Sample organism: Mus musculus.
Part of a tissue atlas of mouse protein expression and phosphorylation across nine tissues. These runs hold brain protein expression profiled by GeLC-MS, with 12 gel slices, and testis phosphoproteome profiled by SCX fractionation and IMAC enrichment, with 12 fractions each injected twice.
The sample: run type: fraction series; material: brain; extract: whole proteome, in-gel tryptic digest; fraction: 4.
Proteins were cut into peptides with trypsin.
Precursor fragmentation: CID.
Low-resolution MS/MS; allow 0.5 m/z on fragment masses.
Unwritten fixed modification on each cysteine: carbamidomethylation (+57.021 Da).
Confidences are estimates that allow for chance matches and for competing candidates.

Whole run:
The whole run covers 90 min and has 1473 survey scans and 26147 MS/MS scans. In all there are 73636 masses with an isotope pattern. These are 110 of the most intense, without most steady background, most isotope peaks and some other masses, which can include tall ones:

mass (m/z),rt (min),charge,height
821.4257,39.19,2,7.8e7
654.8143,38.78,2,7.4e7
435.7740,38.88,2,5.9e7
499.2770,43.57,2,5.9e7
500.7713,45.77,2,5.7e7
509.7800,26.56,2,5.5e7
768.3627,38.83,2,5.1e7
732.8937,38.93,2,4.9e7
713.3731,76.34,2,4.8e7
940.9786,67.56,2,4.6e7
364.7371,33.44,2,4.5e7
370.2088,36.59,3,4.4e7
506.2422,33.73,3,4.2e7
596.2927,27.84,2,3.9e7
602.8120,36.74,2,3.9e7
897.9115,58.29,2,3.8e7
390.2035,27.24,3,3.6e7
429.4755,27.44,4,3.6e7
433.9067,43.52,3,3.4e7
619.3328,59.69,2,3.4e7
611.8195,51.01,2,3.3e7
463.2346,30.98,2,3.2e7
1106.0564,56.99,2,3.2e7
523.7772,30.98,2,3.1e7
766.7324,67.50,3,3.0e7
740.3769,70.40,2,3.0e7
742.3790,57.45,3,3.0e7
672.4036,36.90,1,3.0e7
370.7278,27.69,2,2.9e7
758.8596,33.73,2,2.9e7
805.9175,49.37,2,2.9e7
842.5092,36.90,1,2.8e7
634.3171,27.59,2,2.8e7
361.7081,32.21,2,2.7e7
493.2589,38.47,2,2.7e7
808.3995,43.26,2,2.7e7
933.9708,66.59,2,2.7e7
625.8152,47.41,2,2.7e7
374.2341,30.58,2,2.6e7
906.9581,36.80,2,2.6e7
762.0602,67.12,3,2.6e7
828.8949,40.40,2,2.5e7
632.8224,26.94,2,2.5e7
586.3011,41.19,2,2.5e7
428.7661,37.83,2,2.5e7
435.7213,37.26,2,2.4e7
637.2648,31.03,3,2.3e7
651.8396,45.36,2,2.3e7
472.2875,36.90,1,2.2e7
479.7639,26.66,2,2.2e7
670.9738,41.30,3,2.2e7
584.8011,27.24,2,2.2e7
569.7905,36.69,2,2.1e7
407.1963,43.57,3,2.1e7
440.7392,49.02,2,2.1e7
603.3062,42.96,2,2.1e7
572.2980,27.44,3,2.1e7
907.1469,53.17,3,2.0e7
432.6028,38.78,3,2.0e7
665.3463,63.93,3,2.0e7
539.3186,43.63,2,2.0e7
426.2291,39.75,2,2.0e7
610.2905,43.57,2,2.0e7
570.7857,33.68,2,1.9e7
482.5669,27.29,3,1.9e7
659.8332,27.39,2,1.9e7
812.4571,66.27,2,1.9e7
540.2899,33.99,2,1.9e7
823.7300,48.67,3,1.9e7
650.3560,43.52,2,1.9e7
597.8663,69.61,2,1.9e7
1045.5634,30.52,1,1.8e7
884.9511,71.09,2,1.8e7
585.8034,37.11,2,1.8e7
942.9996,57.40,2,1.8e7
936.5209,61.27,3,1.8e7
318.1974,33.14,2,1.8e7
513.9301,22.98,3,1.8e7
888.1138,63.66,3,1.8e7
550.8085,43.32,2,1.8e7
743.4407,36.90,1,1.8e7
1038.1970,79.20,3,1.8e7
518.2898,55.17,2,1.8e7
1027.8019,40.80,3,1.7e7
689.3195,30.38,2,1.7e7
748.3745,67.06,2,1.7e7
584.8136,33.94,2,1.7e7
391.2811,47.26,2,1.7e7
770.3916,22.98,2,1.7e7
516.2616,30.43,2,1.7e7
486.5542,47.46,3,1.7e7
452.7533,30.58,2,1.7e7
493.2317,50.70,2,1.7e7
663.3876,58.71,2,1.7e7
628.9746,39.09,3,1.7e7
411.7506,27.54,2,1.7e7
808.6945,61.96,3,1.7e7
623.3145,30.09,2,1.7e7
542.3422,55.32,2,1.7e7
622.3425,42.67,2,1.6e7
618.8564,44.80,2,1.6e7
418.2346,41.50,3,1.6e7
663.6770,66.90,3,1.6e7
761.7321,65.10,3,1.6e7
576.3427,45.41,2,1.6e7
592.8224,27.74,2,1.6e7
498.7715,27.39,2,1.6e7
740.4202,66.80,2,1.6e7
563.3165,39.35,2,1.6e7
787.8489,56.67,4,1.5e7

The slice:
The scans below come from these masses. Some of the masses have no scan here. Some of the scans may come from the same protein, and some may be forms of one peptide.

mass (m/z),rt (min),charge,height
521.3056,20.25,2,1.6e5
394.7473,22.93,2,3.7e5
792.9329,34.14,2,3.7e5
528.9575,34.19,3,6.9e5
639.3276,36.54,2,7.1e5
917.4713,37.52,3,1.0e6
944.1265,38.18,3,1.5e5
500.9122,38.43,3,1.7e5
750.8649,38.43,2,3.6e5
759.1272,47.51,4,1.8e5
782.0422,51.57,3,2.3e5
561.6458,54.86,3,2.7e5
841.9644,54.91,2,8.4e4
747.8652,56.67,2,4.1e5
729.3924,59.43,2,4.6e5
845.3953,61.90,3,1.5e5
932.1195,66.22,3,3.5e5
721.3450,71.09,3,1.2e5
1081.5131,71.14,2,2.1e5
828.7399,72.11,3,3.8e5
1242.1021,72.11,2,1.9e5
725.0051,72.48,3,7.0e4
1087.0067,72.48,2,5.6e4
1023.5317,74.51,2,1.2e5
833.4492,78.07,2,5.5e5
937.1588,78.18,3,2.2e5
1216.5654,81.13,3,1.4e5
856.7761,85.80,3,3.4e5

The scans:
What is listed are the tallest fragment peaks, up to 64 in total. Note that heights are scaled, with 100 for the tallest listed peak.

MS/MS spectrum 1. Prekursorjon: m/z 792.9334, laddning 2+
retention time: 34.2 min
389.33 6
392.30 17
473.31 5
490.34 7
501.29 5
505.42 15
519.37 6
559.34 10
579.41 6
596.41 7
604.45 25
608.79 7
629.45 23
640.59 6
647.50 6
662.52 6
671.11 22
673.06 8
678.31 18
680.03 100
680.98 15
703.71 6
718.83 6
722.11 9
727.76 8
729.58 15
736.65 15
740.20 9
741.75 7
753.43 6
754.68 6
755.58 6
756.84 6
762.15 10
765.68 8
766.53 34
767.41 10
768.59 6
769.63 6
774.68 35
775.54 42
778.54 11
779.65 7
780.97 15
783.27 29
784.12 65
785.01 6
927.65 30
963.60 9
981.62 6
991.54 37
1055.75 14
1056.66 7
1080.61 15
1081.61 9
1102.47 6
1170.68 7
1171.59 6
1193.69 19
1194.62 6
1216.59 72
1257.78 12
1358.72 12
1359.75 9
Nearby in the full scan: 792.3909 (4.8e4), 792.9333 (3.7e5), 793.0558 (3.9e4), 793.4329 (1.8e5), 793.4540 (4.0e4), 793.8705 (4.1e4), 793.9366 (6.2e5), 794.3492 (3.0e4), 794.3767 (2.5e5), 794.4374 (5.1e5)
Marked peaks: 680.03 = y13 2+ | 784.12 = precursor-H2O 2+ | 927.65 = y9 | 604.45 = y6 | 629.45 = y12 2+ | 671.11 = y13-H2O 2+ | 1193.69 = b11 | 392.30 = y4 | 505.42 = y5 | 736.65 = y14 2+ | 1080.61 = b10 | 1055.75 = y10 | 1358.72 = y13 | 1257.78 = y12 | 778.54 = b7-NH3 | 1359.75 = y13 isotope | 963.60 = b9-H2O | 1081.61 = b10 isotope | 779.65 = b7-NH3 isotope | 1056.66 = y10 isotope | 1170.68 = y11 | 981.62 = b9 | 1194.62 = b11 isotope | 1171.59 = y11 isotope | 519.37 = y10-H2O 2+
Proposed peptides:
#1 ILTSDQHSVVISSAK 99%

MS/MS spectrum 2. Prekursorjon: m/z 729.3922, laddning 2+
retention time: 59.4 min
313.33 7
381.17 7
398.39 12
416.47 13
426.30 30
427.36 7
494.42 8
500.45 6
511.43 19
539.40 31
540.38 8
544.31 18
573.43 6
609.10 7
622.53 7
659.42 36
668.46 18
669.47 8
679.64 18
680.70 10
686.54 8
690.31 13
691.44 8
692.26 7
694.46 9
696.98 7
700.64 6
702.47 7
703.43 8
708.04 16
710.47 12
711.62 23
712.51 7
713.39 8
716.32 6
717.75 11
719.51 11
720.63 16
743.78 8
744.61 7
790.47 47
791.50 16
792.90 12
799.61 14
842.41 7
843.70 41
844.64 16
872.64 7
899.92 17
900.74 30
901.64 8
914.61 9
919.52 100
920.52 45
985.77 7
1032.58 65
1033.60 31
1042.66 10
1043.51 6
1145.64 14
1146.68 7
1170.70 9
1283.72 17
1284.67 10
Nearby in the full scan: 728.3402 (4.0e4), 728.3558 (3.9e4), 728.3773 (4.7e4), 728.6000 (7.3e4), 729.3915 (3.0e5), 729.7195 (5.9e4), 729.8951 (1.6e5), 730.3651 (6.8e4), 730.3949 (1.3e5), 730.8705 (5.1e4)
Marked peaks: 919.52 = y7 | 1032.58 = y8 | 790.47 = y6 | 920.52 = y7 isotope | 659.42 = y5 | 539.40 = b6 | 1033.60 = y8 isotope | 426.30 = b5 | 511.43 = a6 | 668.46 = b7 | 544.31 = y4 | 1283.72 = b12 | 720.63 = precursor-H2O 2+ | 791.50 = y6 isotope | 1145.64 = y9 | 799.61 = b8 | 416.47 = y3 | 398.39 = a5 or y3-H2O | 1042.66 = b10 | 1284.67 = b12 isotope | 1170.70 = b11 | 914.61 = b9 | 669.47 = b7 isotope | 540.38 = b6 isotope | 427.36 = b5 isotope | 609.10 = y10 2+ | 313.33 = b4 | 1146.68 = y9 isotope | 573.43 = y9 2+ | 1043.51 = b10 isotope
Proposed peptides:
#1 LGAALIEMDQQLR 99%

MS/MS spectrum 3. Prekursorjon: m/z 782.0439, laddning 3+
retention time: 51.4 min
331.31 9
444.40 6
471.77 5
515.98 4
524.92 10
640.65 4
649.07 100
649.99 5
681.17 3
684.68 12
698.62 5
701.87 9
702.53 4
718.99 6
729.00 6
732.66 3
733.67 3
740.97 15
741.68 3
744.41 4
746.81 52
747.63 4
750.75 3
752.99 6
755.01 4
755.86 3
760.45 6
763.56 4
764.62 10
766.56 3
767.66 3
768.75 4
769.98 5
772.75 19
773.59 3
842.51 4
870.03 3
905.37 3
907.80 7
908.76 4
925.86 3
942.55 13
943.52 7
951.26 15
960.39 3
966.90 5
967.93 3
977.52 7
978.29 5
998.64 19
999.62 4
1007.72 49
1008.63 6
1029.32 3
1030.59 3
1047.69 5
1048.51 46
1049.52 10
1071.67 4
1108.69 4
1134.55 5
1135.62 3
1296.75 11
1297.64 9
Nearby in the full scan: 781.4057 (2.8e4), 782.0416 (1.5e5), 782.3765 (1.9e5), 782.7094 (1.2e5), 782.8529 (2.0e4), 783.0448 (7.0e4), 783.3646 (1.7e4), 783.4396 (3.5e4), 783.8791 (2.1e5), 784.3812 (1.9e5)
Marked peaks: 649.07 = y11 2+ | 1007.72 = b17 2+ | 1048.51 = b9 | 740.97 = y13 2+ | 951.26 = b16 2+ | 942.55 = y8 | 684.68 = y12 2+ | 1296.75 = y11 | 1049.52 = b9 isotope | 524.92 = b9 2+ | 701.87 = b12 2+ | 1297.64 = y11 isotope | 331.31 = y3 | 943.52 = y8 isotope | 977.52 = b8 | 444.40 = y4 | 870.03 = y15 2+ | 1030.59 = b9-H2O
Proposed peptides:
#1 DSM[Oxidation]QKEELAPQEPQWSLPSK 99%

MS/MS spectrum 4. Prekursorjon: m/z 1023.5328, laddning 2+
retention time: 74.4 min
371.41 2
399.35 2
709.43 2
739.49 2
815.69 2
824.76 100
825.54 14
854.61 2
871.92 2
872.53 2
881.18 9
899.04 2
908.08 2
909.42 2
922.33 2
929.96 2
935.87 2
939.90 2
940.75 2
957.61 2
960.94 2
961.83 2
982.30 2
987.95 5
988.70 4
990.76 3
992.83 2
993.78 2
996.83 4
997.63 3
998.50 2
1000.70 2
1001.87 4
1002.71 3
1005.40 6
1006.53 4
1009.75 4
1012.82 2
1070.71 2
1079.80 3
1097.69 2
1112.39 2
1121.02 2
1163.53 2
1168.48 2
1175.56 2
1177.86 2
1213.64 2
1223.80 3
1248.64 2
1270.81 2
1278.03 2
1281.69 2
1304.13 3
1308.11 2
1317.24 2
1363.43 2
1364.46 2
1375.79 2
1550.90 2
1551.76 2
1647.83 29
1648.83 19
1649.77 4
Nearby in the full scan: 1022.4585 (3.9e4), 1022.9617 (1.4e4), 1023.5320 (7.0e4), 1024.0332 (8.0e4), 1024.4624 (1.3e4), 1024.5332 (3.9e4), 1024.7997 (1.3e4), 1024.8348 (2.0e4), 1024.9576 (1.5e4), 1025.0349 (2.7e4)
Marked peaks: 824.76 = y15 2+ | 1647.83 = y15 | 1648.83 = y15 isotope | 881.18 = y16 2+ | 1079.80 = b11 | 399.35 = b4 | 1551.76 = y14 isotope | 1168.48 = y10 | 739.49 = y6 | 1550.90 = y14 | 371.41 = a4 | 854.61 = y7
Proposed peptides:
#1 VSVIPPTALNSIDSDGFWK 99%

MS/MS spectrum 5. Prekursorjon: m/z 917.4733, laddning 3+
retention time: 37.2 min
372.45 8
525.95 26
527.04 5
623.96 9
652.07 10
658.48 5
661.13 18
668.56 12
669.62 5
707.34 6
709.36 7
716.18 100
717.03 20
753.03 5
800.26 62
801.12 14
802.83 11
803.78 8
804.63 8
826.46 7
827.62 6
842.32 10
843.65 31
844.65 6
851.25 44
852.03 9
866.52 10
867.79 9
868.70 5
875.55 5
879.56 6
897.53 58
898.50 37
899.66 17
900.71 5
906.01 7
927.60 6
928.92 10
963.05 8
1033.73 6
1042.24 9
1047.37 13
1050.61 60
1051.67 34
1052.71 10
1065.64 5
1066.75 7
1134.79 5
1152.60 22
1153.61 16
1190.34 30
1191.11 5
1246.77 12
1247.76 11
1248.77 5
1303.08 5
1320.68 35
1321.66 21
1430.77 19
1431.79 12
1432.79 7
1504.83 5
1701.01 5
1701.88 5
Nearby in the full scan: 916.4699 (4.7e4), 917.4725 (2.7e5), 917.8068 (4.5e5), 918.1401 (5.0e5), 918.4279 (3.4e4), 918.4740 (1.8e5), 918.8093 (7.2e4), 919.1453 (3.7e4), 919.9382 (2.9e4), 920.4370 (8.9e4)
Marked peaks: 716.18 = y14 2+ | 800.26 = y16 2+ | 1050.61 = y10 | 897.53 = b9 | 851.25 = b18 2+ | 898.50 = b9 isotope | 1320.68 = b14 | 1051.67 = y10 isotope | 843.65 = y17 2+ | 1190.34 = b25 2+ | 525.95 = y10 2+ | 1152.60 = b12 | 1321.66 = b14 isotope | 1430.77 = y14 | 661.13 = b14 2+ | 1153.61 = b12 isotope | 1047.37 = y22 2+ | 1246.77 = y12 | 1431.79 = y14 isotope | 668.56 = y6 | 1247.76 = y12 isotope | 652.07 = b14-H2O 2+ | 866.52 = y8 | 623.96 = y12 2+ | 1042.24 = b22 2+ | 963.05 = y20 2+ | 826.46 = b8 | 709.36 = b15 2+ | 927.60 = y19 2+ | 658.48 = b6 | 669.62 = y6 isotope | 753.03 = b16 2+ | 1065.64 = b11 | 1504.83 = b16 | 1701.01 = b18 | 1701.88 = b18 isotope
Proposed peptides:
#1 AAEEKEPAAPASPAPSPVPSPTPAQPQK 99%

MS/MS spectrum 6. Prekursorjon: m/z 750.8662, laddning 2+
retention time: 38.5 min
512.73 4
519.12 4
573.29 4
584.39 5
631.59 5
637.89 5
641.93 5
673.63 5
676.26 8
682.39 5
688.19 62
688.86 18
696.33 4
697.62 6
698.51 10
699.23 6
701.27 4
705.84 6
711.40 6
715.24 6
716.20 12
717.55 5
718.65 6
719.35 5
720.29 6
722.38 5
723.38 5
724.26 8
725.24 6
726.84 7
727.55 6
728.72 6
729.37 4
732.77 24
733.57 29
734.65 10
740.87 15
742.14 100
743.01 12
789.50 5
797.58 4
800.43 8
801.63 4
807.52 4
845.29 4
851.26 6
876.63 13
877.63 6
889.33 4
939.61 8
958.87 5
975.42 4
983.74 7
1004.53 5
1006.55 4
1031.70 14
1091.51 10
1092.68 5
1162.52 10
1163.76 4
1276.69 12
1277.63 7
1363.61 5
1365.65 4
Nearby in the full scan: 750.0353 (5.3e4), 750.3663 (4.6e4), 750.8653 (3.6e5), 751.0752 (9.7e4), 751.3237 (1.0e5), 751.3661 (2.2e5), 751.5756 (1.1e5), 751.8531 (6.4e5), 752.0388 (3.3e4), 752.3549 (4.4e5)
Marked peaks: 742.14 = precursor-H2O 2+ | 876.63 = y7 | 1276.69 = y11 | 1091.51 = y9 | 1162.52 = y10 | 676.26 = y5 | 1277.63 = y11 isotope | 877.63 = y7 isotope | 1363.61 = y12 | 789.50 = y6 | 1092.68 = y9 isotope | 1004.53 = y8
Proposed peptides:
#1 HSNASQSLCEIVR 99%

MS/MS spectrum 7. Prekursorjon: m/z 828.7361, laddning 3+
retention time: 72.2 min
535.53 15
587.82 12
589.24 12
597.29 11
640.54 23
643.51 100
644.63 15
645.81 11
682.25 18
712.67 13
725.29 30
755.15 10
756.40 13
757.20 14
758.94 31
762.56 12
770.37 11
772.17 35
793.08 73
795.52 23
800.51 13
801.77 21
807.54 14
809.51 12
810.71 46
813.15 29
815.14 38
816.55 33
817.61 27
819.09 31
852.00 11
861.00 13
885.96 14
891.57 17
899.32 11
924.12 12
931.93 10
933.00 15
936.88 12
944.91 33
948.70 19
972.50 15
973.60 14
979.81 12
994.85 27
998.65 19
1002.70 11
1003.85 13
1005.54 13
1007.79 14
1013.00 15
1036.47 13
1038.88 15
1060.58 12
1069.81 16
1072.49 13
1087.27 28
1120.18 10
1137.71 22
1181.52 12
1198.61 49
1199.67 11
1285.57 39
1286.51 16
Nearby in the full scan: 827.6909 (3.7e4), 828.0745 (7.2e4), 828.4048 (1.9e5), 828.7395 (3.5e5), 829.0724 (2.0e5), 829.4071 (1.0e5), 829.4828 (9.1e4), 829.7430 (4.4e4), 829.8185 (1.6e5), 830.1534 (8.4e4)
Marked peaks: 643.51 = y10 2+ | 1198.61 = b11 | 1285.57 = y10 | 640.54 = b6 | 998.65 = b9 | 1286.51 = y10 isotope | 535.53 = b10 2+ | 972.50 = b17 2+ | 1072.49 = y18 2+ | 800.51 = y13 2+ | 1199.67 = b11 isotope
Proposed peptides:
#1 LLINADPFNAEPENLEYYTEK with an M+1 precursor 75%
#2 LLINADPFNAEPEN[Deamidated]LEYYTEK 10%
A deamidated peptide is hard to tell from a heavier isotope of the unmodified one.

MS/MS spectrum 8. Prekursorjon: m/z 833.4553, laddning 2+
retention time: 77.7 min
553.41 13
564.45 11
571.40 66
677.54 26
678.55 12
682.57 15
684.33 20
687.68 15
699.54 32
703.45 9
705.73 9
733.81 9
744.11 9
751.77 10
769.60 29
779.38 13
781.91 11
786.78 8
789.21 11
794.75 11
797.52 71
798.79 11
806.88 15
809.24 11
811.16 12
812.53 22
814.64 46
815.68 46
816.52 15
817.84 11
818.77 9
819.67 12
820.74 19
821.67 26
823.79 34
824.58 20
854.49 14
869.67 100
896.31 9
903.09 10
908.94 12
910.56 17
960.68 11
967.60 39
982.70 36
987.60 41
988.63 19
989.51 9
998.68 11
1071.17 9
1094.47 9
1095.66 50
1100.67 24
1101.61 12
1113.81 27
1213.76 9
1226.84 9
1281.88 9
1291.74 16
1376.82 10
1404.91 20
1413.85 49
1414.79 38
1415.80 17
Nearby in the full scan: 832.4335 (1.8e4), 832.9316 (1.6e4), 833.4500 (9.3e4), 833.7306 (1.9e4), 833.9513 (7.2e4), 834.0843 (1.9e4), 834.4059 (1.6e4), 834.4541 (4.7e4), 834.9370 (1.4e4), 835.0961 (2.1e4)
Marked peaks: 869.67 = y8 | 797.52 = b6 | 571.40 = y5 | 1095.66 = b9 | 967.60 = b8 | 982.70 = y9 | 699.54 = y6 | 1113.81 = y10 | 812.53 = y7 | 684.33 = b5 | 1404.91 = b12 | 1291.74 = b11 | 687.68 = y12 2+ | 854.49 = b7 | 553.41 = b4 | 1376.82 = a12 | 1226.84 = y11
Proposed peptides:
#1 YEFLMLGIQPVIDK 90%

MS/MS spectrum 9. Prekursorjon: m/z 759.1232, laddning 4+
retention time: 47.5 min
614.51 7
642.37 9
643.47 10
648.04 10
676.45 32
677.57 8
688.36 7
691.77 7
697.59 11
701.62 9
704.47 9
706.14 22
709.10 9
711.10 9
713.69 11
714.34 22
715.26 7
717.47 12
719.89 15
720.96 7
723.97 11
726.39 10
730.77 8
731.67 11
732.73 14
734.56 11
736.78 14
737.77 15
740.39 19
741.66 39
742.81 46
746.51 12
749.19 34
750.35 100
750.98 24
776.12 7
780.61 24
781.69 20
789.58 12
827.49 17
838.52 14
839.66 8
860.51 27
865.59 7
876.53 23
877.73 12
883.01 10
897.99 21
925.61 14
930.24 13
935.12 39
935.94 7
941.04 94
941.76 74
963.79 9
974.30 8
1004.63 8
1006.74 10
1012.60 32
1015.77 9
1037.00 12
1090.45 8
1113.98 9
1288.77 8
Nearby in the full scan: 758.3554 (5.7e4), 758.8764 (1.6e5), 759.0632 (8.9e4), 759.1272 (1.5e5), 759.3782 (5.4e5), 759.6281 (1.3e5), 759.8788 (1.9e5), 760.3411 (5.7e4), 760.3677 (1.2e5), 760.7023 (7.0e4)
Marked peaks: 941.04 = y24 3+ | 749.19 = y19 3+ | 676.45 = y5 | 750.98 = y13 2+ | 876.53 = y7 | 877.73 = y7 isotope | 789.58 = y6 | 1015.77 = y17 2+ | 677.57 = y5 isotope | 1004.63 = y8
Proposed peptides:
#1 LVEIVHPSQEEDRHSNASQSLCEIVR with an M+1 precursor 35%
#2 LVEIVHPSQEEDRHSN[Deamidated]ASQSLCEIVR 20%
#3 LVEIVHPSQEEDRHSNASQ[Deamidated]SLCEIVR 15%
#4 LVEIVHPSQ[Deamidated]EEDRHSNASQSLCEIVR 10%

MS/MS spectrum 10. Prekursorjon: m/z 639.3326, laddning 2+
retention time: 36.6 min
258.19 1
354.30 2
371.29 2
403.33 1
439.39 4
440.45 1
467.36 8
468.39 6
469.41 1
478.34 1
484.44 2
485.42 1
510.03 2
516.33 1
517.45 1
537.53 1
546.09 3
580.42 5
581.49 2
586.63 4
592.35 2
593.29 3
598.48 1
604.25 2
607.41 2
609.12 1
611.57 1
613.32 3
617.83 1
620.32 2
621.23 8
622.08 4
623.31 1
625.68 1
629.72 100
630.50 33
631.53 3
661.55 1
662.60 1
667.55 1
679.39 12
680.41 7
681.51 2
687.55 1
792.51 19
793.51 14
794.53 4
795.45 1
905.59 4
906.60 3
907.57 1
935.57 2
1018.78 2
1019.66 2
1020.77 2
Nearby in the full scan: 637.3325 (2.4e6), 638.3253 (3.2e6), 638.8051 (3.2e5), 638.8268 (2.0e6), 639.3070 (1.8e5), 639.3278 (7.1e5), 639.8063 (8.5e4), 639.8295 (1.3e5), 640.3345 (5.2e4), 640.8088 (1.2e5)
Marked peaks: no ion series assigned
Proposed peptides: unassigned

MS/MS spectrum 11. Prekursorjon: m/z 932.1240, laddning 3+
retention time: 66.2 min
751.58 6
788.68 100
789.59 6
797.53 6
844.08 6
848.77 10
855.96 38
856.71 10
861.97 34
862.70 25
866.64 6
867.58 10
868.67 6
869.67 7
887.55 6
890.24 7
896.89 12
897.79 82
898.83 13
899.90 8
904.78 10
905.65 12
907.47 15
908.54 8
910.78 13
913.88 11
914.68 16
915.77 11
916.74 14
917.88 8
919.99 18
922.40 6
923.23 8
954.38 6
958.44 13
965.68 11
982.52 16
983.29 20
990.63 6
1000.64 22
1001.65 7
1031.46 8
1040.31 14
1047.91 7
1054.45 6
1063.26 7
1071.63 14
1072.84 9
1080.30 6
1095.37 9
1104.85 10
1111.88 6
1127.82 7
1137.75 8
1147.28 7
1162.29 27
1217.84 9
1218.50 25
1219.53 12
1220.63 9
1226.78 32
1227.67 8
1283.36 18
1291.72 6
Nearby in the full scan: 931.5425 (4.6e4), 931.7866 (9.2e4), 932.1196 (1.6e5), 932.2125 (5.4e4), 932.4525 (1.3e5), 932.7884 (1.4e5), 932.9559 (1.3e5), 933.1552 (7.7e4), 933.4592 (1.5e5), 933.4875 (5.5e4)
Marked peaks: 788.68 = y14 2+ | 897.79 = y16 2+ | 855.96 = y23 3+ | 861.97 = y15 2+ | 1226.78 = y22 2+ | 1162.29 = y21 2+ | 1000.64 = b9 | 1283.36 = y23 2+ | 914.68 = y9 | 982.52 = b9-H2O or y18 2+ | 1071.63 = b10 | 1040.31 = y19 2+ | 915.77 = y9 isotope | 1104.85 = y20 2+ | 1001.65 = b9 isotope | 1147.28 = b20 2+ | 887.55 = b8 | 954.38 = y17 2+
Proposed peptides:
#1 DIIEDEDGIAM[Oxidation]PHQWLEGNLPVSAK with an M+1 precursor 95%

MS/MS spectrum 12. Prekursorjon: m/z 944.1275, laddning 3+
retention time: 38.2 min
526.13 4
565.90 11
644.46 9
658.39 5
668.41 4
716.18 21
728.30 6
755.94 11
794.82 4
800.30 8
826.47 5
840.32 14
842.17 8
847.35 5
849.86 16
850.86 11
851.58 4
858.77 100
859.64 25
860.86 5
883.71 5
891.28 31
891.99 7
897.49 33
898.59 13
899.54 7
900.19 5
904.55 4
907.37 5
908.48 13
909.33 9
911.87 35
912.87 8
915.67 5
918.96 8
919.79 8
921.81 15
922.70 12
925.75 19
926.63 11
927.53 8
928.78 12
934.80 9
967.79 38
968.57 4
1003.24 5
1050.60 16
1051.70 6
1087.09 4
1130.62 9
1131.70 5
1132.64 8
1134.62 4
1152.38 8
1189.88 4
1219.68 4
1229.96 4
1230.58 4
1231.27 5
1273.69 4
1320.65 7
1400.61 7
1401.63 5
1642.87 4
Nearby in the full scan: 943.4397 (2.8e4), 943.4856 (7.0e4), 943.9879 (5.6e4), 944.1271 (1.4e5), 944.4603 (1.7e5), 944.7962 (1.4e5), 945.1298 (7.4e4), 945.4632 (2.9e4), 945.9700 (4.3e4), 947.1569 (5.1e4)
Marked peaks: 967.79 = y19 2+ | 911.87 = precursor-H3PO4 3+ | 897.49 = b9 | 891.28 = b18 2+ | 1050.60 = y10 | 840.32 = y16 2+ | 898.59 = b9 isotope | 755.94 = y14 2+ | 1130.62 = b23 2+ | 842.17 = b18-H3PO4 2+ | 918.96 = y18 2+ | 1152.38 = b12 | 1132.64 = y11-NH3 | 1320.65 = b14 | 1051.70 = y10 isotope | 1231.27 = y25-H3PO4 2+ | 883.71 = y17 2+ | 1003.24 = y20 2+ | 826.47 = b8 | 668.41 = y6 | 1087.09 = y22 2+ | 1134.62 = b12-H2O
Proposed peptides:
#1 AAEEKEPAAPASPAPS[Phospho]PVPSPTPAQPQK 45%
#2 AAEEKEPAAPASPAPSPVPS[Phospho]PTPAQPQK 30%
#3 AAEEKEPAAPASPAPSPVPSPT[Phospho]PAQPQK 10%
Positional isomers that this scan does not fully resolve.

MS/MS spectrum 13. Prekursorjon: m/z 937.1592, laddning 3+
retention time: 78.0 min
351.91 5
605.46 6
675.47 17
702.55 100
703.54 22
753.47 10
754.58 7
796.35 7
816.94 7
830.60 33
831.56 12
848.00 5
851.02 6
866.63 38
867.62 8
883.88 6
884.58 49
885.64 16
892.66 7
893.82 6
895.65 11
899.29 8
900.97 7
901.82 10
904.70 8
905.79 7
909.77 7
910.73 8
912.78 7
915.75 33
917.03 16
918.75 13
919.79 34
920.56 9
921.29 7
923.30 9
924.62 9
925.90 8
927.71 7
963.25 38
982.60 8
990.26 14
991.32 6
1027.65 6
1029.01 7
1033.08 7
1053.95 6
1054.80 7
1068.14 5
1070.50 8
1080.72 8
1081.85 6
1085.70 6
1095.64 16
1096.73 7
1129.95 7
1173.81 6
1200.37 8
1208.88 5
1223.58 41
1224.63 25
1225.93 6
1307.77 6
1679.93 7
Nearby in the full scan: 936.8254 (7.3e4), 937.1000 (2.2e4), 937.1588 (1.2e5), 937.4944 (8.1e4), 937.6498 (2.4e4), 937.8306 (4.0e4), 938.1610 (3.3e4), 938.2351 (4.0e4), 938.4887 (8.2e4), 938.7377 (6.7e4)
Marked peaks: 702.55 = y6 | 884.58 = b9 | 963.25 = y17 2+ | 866.63 = b9-H2O | 830.60 = y7 | 703.54 = y6 isotope | 885.64 = b9 isotope | 990.26 = b19 2+ | 831.56 = y7 isotope | 924.62 = b18-H2O 2+ | 1080.72 = b11 | 867.62 = b9-H2O isotope | 1679.93 = b17 | 1307.77 = b13 | 605.46 = y5 | 1081.85 = b11 isotope | 351.91 = y6 2+ | 1208.88 = b12
Proposed peptides:
#1 ISILGDEGVPVQVDGEAWIQPPGYIR with an M+1 precursor 90%

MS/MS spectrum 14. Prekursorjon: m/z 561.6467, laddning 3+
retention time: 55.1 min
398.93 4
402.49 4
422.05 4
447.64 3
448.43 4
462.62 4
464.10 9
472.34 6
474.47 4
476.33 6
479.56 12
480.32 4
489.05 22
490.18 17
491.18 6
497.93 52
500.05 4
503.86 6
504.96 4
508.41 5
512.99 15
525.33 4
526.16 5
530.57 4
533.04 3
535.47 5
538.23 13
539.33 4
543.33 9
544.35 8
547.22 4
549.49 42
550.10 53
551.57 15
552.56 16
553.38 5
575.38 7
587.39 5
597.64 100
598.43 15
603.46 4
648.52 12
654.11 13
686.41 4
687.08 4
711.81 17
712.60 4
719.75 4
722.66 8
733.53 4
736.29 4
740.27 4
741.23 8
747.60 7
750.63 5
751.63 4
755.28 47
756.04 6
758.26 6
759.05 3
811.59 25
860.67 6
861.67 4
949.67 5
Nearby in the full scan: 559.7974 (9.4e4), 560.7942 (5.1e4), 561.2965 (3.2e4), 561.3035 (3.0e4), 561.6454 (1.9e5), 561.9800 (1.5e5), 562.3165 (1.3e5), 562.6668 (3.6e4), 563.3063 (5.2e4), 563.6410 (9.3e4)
Marked peaks: 597.64 = y11 2+ | 755.28 = y14 2+ or b15 2+ | 711.81 = y13 2+ | 654.11 = y12 2+ | 464.10 = y8 2+ | 587.39 = b6
Proposed peptides:
#1 SSSDLPAVHPPLPPLR 95%

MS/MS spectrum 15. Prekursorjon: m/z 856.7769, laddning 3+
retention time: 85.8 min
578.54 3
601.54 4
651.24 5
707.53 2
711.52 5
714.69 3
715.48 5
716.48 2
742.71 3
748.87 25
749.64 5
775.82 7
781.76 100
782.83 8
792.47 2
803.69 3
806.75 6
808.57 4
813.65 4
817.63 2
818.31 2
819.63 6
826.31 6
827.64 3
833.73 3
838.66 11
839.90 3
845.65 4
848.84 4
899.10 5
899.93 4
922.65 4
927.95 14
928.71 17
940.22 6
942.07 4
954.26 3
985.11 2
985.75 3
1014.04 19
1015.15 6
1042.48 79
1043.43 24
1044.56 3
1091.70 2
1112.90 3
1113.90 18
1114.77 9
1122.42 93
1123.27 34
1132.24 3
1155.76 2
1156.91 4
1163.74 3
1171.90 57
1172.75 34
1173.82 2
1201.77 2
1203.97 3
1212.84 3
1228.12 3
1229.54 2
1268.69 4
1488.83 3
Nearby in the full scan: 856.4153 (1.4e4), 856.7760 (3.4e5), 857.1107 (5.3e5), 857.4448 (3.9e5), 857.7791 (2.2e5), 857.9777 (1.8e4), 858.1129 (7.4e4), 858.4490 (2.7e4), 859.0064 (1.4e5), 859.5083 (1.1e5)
Marked peaks: 781.76 = y22 3+ | 1122.42 = y21 2+ | 1042.48 = y20 2+ | 1171.90 = y22 2+ | 1113.90 = y21-NH3 2+ | 927.95 = y17 2+ | 826.31 = y7 | 711.52 = y6 | 899.10 = y16 2+ | 715.48 = b7 | 1268.69 = y11 | 1228.12 = y23 2+ | 985.11 = y18 2+ | 716.48 = b7 isotope
Proposed peptides:
#1 ILVCGGDGSVGWVLSEIDSLNLHK 99%

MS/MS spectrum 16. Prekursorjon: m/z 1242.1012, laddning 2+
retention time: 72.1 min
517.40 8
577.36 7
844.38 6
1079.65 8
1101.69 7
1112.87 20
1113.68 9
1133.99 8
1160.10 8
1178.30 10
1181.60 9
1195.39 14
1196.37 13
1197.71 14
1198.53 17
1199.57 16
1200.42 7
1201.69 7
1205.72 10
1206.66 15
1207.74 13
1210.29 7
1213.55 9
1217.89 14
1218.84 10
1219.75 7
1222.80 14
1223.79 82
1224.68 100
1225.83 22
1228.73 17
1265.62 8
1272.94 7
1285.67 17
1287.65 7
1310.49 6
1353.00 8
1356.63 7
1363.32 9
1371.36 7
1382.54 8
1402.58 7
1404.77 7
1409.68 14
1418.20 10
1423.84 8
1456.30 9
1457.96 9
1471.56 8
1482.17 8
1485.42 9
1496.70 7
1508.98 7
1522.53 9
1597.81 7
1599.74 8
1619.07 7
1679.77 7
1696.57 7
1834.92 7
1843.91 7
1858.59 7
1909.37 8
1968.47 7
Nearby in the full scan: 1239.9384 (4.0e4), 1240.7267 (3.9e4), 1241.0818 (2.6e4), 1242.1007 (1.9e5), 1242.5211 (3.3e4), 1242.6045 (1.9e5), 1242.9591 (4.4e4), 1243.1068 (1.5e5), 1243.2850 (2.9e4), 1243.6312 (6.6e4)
Marked peaks: 1285.67 = y10 | 1198.53 = b11 | 1199.57 = b11 isotope | 1181.60 = b11-NH3 | 1485.42 = y12 | 1599.74 = y13 | 1843.91 = y15
Proposed peptides:
#1 LLINADPFNAEPENLEYYTEK 60%

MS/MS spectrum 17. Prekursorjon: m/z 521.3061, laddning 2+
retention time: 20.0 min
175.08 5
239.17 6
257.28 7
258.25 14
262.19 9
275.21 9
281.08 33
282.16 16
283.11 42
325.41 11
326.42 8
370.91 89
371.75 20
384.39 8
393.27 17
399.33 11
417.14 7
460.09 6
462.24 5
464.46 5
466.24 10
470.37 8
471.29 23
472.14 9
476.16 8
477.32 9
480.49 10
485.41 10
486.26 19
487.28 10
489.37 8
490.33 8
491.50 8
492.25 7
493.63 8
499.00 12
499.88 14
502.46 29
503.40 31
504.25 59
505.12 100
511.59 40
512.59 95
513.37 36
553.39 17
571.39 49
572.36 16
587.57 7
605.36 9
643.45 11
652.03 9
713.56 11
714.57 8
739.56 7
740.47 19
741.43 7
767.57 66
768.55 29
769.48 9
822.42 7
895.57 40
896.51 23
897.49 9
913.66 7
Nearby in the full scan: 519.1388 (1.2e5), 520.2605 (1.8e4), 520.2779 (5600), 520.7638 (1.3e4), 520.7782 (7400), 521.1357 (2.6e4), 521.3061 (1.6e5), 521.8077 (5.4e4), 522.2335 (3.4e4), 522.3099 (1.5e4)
Marked peaks: 512.59 = precursor-H2O 2+ | 767.57 = b7 | 571.39 = b5 | 895.57 = b8 | 768.55 = b7 isotope | 896.51 = b8 isotope | 471.29 = y4 | 553.39 = b5-H2O | 572.36 = y5 | 643.45 = y6 | 399.33 = b3 | 472.14 = y4 isotope | 275.21 = y2 | 470.37 = b4 | 384.39 = b7 2+ | 739.56 = a7 | 257.28 = y2-H2O
Proposed peptides:
#1 RLEATPVQK 65%

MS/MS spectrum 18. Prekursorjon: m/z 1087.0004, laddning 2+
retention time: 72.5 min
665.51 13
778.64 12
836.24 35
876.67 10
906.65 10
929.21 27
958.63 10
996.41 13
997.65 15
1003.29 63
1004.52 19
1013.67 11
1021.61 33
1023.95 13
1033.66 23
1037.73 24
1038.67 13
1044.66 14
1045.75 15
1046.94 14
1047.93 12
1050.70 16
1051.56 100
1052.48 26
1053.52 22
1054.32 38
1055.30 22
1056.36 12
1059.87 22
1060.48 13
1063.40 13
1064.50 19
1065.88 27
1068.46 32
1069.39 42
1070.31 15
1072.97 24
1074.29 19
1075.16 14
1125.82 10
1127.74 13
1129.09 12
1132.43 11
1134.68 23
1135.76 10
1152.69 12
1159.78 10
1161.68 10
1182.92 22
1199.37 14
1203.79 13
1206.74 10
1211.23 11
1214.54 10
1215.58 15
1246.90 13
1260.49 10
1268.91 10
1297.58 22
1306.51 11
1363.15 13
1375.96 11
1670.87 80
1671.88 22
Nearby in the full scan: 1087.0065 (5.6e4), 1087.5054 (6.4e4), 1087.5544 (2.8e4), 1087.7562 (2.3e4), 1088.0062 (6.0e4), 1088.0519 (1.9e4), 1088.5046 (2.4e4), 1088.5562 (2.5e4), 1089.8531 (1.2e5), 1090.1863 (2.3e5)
Marked peaks: 1670.87 = y14 | 836.24 = y14 2+ | 1021.61 = y9 | 929.21 = y15 2+ | 1134.68 = y10 | 1297.58 = y11 | 1671.88 = y14 isotope | 665.51 = y6 | 1152.69 = b10 | 778.64 = y7 or y13-H2O 2+ | 876.67 = b8 | 906.65 = y8 | 1135.76 = y10 isotope
Proposed peptides:
#1 GATSWPEFYIDQLNSM[Oxidation]AAR 90%

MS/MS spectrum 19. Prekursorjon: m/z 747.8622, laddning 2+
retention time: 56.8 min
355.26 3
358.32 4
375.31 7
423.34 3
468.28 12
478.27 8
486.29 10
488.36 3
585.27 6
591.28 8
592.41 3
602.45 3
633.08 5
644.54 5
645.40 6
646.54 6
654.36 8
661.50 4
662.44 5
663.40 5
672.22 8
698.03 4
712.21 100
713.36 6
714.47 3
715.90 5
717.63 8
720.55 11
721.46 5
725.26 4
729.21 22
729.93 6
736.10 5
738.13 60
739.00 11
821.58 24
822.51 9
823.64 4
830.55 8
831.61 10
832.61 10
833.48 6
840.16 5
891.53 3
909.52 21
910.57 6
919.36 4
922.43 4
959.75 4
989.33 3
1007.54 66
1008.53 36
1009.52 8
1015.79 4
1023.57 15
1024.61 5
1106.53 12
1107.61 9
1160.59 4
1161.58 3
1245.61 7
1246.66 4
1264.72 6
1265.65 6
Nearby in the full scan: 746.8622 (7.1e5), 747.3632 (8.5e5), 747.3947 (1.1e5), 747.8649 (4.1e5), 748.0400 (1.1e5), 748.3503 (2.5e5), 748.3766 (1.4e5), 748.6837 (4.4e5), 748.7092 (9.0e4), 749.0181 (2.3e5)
Marked peaks: 1007.54 = y8 | 738.13 = precursor-H2O 2+ | 1008.53 = y8 isotope | 821.58 = y7 | 1106.53 = y9 | 468.28 = b5-H2O | 720.55 = y6 | 486.29 = b5 | 1107.61 = y9 isotope | 822.51 = y7 isotope | 654.36 = b6-H2O | 591.28 = y5 | 478.27 = y4 | 1245.61 = b11 | 1264.72 = y11 | 721.46 = y6 isotope | 592.41 = y5 isotope
Proposed peptides:
#1 LDGTVWTEIDDTK with an M+2 precursor 99%

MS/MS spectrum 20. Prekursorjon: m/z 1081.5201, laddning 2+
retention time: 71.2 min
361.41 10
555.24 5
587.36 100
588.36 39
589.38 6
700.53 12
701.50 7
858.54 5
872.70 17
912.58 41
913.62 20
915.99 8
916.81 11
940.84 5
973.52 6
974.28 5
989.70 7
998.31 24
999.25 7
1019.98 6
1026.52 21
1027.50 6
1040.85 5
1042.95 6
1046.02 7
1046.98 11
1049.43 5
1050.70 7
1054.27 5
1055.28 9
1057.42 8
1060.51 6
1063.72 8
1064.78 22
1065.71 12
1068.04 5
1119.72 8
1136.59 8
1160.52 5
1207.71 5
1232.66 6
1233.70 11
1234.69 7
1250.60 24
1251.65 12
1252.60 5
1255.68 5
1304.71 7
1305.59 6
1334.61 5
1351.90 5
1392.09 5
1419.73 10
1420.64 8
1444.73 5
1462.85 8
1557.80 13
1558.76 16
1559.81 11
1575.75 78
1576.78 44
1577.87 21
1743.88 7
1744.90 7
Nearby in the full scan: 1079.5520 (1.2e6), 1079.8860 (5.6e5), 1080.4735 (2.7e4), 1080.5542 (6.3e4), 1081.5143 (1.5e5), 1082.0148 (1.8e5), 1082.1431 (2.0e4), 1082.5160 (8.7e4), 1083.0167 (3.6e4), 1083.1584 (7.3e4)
Marked peaks: 587.36 = y4 | 1575.75 = b14 | 1576.78 = b14 isotope | 912.58 = y7 | 588.36 = y4 isotope | 1250.60 = b11 | 1026.52 = y8 | 913.62 = y7 isotope | 872.70 = y14 2+ | 1558.76 = b14-NH3 | 1557.80 = b14-H2O | 1251.65 = b11 isotope | 700.53 = y5 | 1233.70 = b11-NH3 | 1559.81 = b14-NH3 isotope | 361.41 = y2 | 1419.73 = y11 | 1136.59 = b10 | 915.99 = y15 2+ | 1462.85 = b13 | 1420.64 = y11 isotope | 1744.90 = y14 isotope | 1304.71 = y10 | 989.70 = y16 2+ | 701.50 = y5 isotope | 1743.88 = y14 | 1234.69 = b11-NH3 isotope | 1027.50 = y8 isotope | 1305.59 = y10 isotope | 973.52 = b9 | 1232.66 = b11-H2O | 1444.73 = b13-H2O | 858.54 = b8
Proposed peptides:
#1 LAFSPNLDDYNPDIPEWR 90%

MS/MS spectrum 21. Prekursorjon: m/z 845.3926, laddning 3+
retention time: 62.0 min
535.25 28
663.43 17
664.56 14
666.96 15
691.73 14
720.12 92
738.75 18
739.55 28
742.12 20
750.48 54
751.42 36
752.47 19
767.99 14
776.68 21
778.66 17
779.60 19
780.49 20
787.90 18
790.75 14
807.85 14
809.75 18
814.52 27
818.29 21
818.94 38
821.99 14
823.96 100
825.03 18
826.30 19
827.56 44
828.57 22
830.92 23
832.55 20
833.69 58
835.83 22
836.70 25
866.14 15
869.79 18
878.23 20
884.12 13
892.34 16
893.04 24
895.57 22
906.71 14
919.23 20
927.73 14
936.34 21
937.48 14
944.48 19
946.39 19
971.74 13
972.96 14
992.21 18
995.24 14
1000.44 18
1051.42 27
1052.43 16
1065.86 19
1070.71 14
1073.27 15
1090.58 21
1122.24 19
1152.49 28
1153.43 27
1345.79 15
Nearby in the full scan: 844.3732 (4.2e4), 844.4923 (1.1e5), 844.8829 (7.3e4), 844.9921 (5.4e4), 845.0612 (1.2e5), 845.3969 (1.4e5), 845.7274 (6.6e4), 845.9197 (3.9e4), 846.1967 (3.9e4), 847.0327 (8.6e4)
Marked peaks: 750.48 = y6 | 535.25 = y4 | 1152.49 = y10 | 1051.42 = y9 | 893.04 = b15 2+ | 780.49 = b6 | 946.39 = y8-H2O | 1122.24 = y19 2+ | 1000.44 = b17 2+ | 663.43 = y5 | 1052.43 = y9 isotope | 884.12 = b15-H2O 2+
Proposed peptides:
#1 YKYPN[Deamidated]ISCELLTSDVSQMNDR 75%
#2 YKYPNISCELLTSDVSQMNDR with an M+1 precursor 10%
#3 YKYPNISCELLTSDVSQ[Deamidated]MNDR 5%

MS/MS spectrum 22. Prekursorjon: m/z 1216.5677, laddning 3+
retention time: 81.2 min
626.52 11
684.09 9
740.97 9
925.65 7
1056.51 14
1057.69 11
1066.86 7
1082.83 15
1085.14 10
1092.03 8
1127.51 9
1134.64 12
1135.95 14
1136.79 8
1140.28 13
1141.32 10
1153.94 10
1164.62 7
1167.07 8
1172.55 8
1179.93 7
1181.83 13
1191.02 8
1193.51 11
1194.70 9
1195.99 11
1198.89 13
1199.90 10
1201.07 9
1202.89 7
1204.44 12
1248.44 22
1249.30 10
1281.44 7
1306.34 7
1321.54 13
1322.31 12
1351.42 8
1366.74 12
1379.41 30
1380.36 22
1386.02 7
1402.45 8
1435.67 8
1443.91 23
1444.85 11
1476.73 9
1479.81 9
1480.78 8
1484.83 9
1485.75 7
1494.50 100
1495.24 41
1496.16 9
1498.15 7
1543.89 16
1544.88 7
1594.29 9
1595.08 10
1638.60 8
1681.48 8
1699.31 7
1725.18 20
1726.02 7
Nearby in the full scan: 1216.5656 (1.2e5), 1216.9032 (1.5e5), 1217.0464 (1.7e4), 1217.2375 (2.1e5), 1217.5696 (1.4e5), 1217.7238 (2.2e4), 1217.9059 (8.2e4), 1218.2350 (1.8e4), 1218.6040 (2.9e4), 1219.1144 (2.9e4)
Marked peaks: 1494.50 = y26 2+ | 1379.41 = y24 2+ | 1443.91 = y25 2+ | 1248.44 = y22 2+ | 1725.18 = y31 2+ | 1543.89 = y27 2+ | 1082.83 = y19 2+ | 1056.51 = y10 | 1321.54 = y23 2+ | 1140.28 = y20 2+ | 1366.74 = y12 | 626.52 = y6 | 1057.69 = y10 isotope | 1085.14 = b20 2+ | 1484.83 = b14 | 1594.29 = y28 2+ | 1479.81 = y13 | 684.09 = y12 2+ | 1480.78 = y13 isotope | 1681.48 = y30 2+ | 1485.75 = b14 isotope
Proposed peptides:
#1 QASSSTVTEDFSEDSEVQQILFYEDSVAAHLSK 99%

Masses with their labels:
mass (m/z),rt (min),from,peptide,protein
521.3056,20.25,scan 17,RLEATPVQK (uncertain),"Map7d1, if the peptide is right"
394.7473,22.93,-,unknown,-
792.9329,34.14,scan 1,ILTSDQHSVVISSAK,Dgkd
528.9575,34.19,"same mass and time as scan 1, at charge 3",ILTSDQHSVVISSAK,Dgkd
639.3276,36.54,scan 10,unknown,-
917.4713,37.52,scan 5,AAEEKEPAAPASPAPSPVPSPTPAQPQK,Map7d1
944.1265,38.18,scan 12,AAEEKEPAAPASPAPS[Phospho]PVPSPTPAQPQK (site uncertain),Map7d1
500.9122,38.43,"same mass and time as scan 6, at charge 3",HSNASQSLCEIVR,Ppp6r3
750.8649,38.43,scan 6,HSNASQSLCEIVR,Ppp6r3
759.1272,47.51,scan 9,LVEIVHPSQEEDRHSNASQSLCEIVR with an M+1 precursor (only a guess),"Ppp6r3, if the peptide is right"
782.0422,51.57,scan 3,DSM[Oxidation]QKEELAPQEPQWSLPSK,Map7d1
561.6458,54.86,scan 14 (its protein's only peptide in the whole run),SSSDLPAVHPPLPPLR,Asap2 (rests on one peptide)
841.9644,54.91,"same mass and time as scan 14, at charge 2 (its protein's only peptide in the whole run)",SSSDLPAVHPPLPPLR,Asap2 (rests on one peptide)
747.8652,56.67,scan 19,LDGTVWTEIDDTK with an M+2 precursor,Daam1
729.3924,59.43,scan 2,LGAALIEMDQQLR,Dgkd
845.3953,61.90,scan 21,YKYPN[Deamidated]ISCELLTSDVSQMNDR (modification uncertain),Ppp6r3
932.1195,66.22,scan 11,DIIEDEDGIAM[Oxidation]PHQWLEGNLPVSAK with an M+1 precursor,Dgkd
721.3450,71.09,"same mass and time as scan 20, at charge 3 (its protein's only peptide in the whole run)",LAFSPNLDDYNPDIPEWR,Sorcs1 (rests on one peptide)
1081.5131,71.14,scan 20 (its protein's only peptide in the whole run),LAFSPNLDDYNPDIPEWR,Sorcs1 (rests on one peptide)
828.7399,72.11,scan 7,LLINADPFNAEPENLEYYTEK with an M+1 precursor (uncertain),Dgkd
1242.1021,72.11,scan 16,LLINADPFNAEPENLEYYTEK (uncertain),"Dgkd, if the peptide is right"
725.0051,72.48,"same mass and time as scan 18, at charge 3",GATSWPEFYIDQLNSM[Oxidation]AAR,Daam1
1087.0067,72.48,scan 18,GATSWPEFYIDQLNSM[Oxidation]AAR,Daam1
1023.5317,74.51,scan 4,VSVIPPTALNSIDSDGFWK,Dgkd
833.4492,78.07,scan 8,YEFLMLGIQPVIDK,Daam1 (or a close relative)
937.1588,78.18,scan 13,ISILGDEGVPVQVDGEAWIQPPGYIR with an M+1 precursor,Dgkd
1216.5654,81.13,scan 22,QASSSTVTEDFSEDSEVQQILFYEDSVAAHLSK,Dgkd
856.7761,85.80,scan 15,ILVCGGDGSVGWVLSEIDSLNLHK,Dgkd

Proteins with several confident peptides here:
- Scans 1, 2, 4, 7, 11, 13, 15 and 22: 8 peptides of Diacylglycerol kinase delta (Dgkd, E9PUQ8). These scans cover residues 224-248, 293-311, 374-397, 458-505, 743-763, 906-931 and 1074-1086 of its 1220 residues. Scan 16 may belong here too.
- Scans 3, 5 and 12: 2 peptides of MAP7 domain-containing protein 1 (Map7d1, A2AJI0). These scans cover residues 533-560 and 764-783 of its 846 residues. Scan 17 may belong here too.
- Scans 6 and 21: 2 peptides of Serine/threonine-protein phosphatase 6 regulatory subunit 3 (Ppp6r3, Q922D4). These scans cover residues 75-95 and 208-220 of its 844 residues. Scan 9 may belong here too.
- Scans 8, 18 and 19: 3 peptides of Disheveled-associated activator of morphogenesis 1 (Daam1, Q8BPM0). These scans cover residues 98-116, 306-319 and 623-635 of its 1077 residues. 1 of the peptides could also come from a close relative.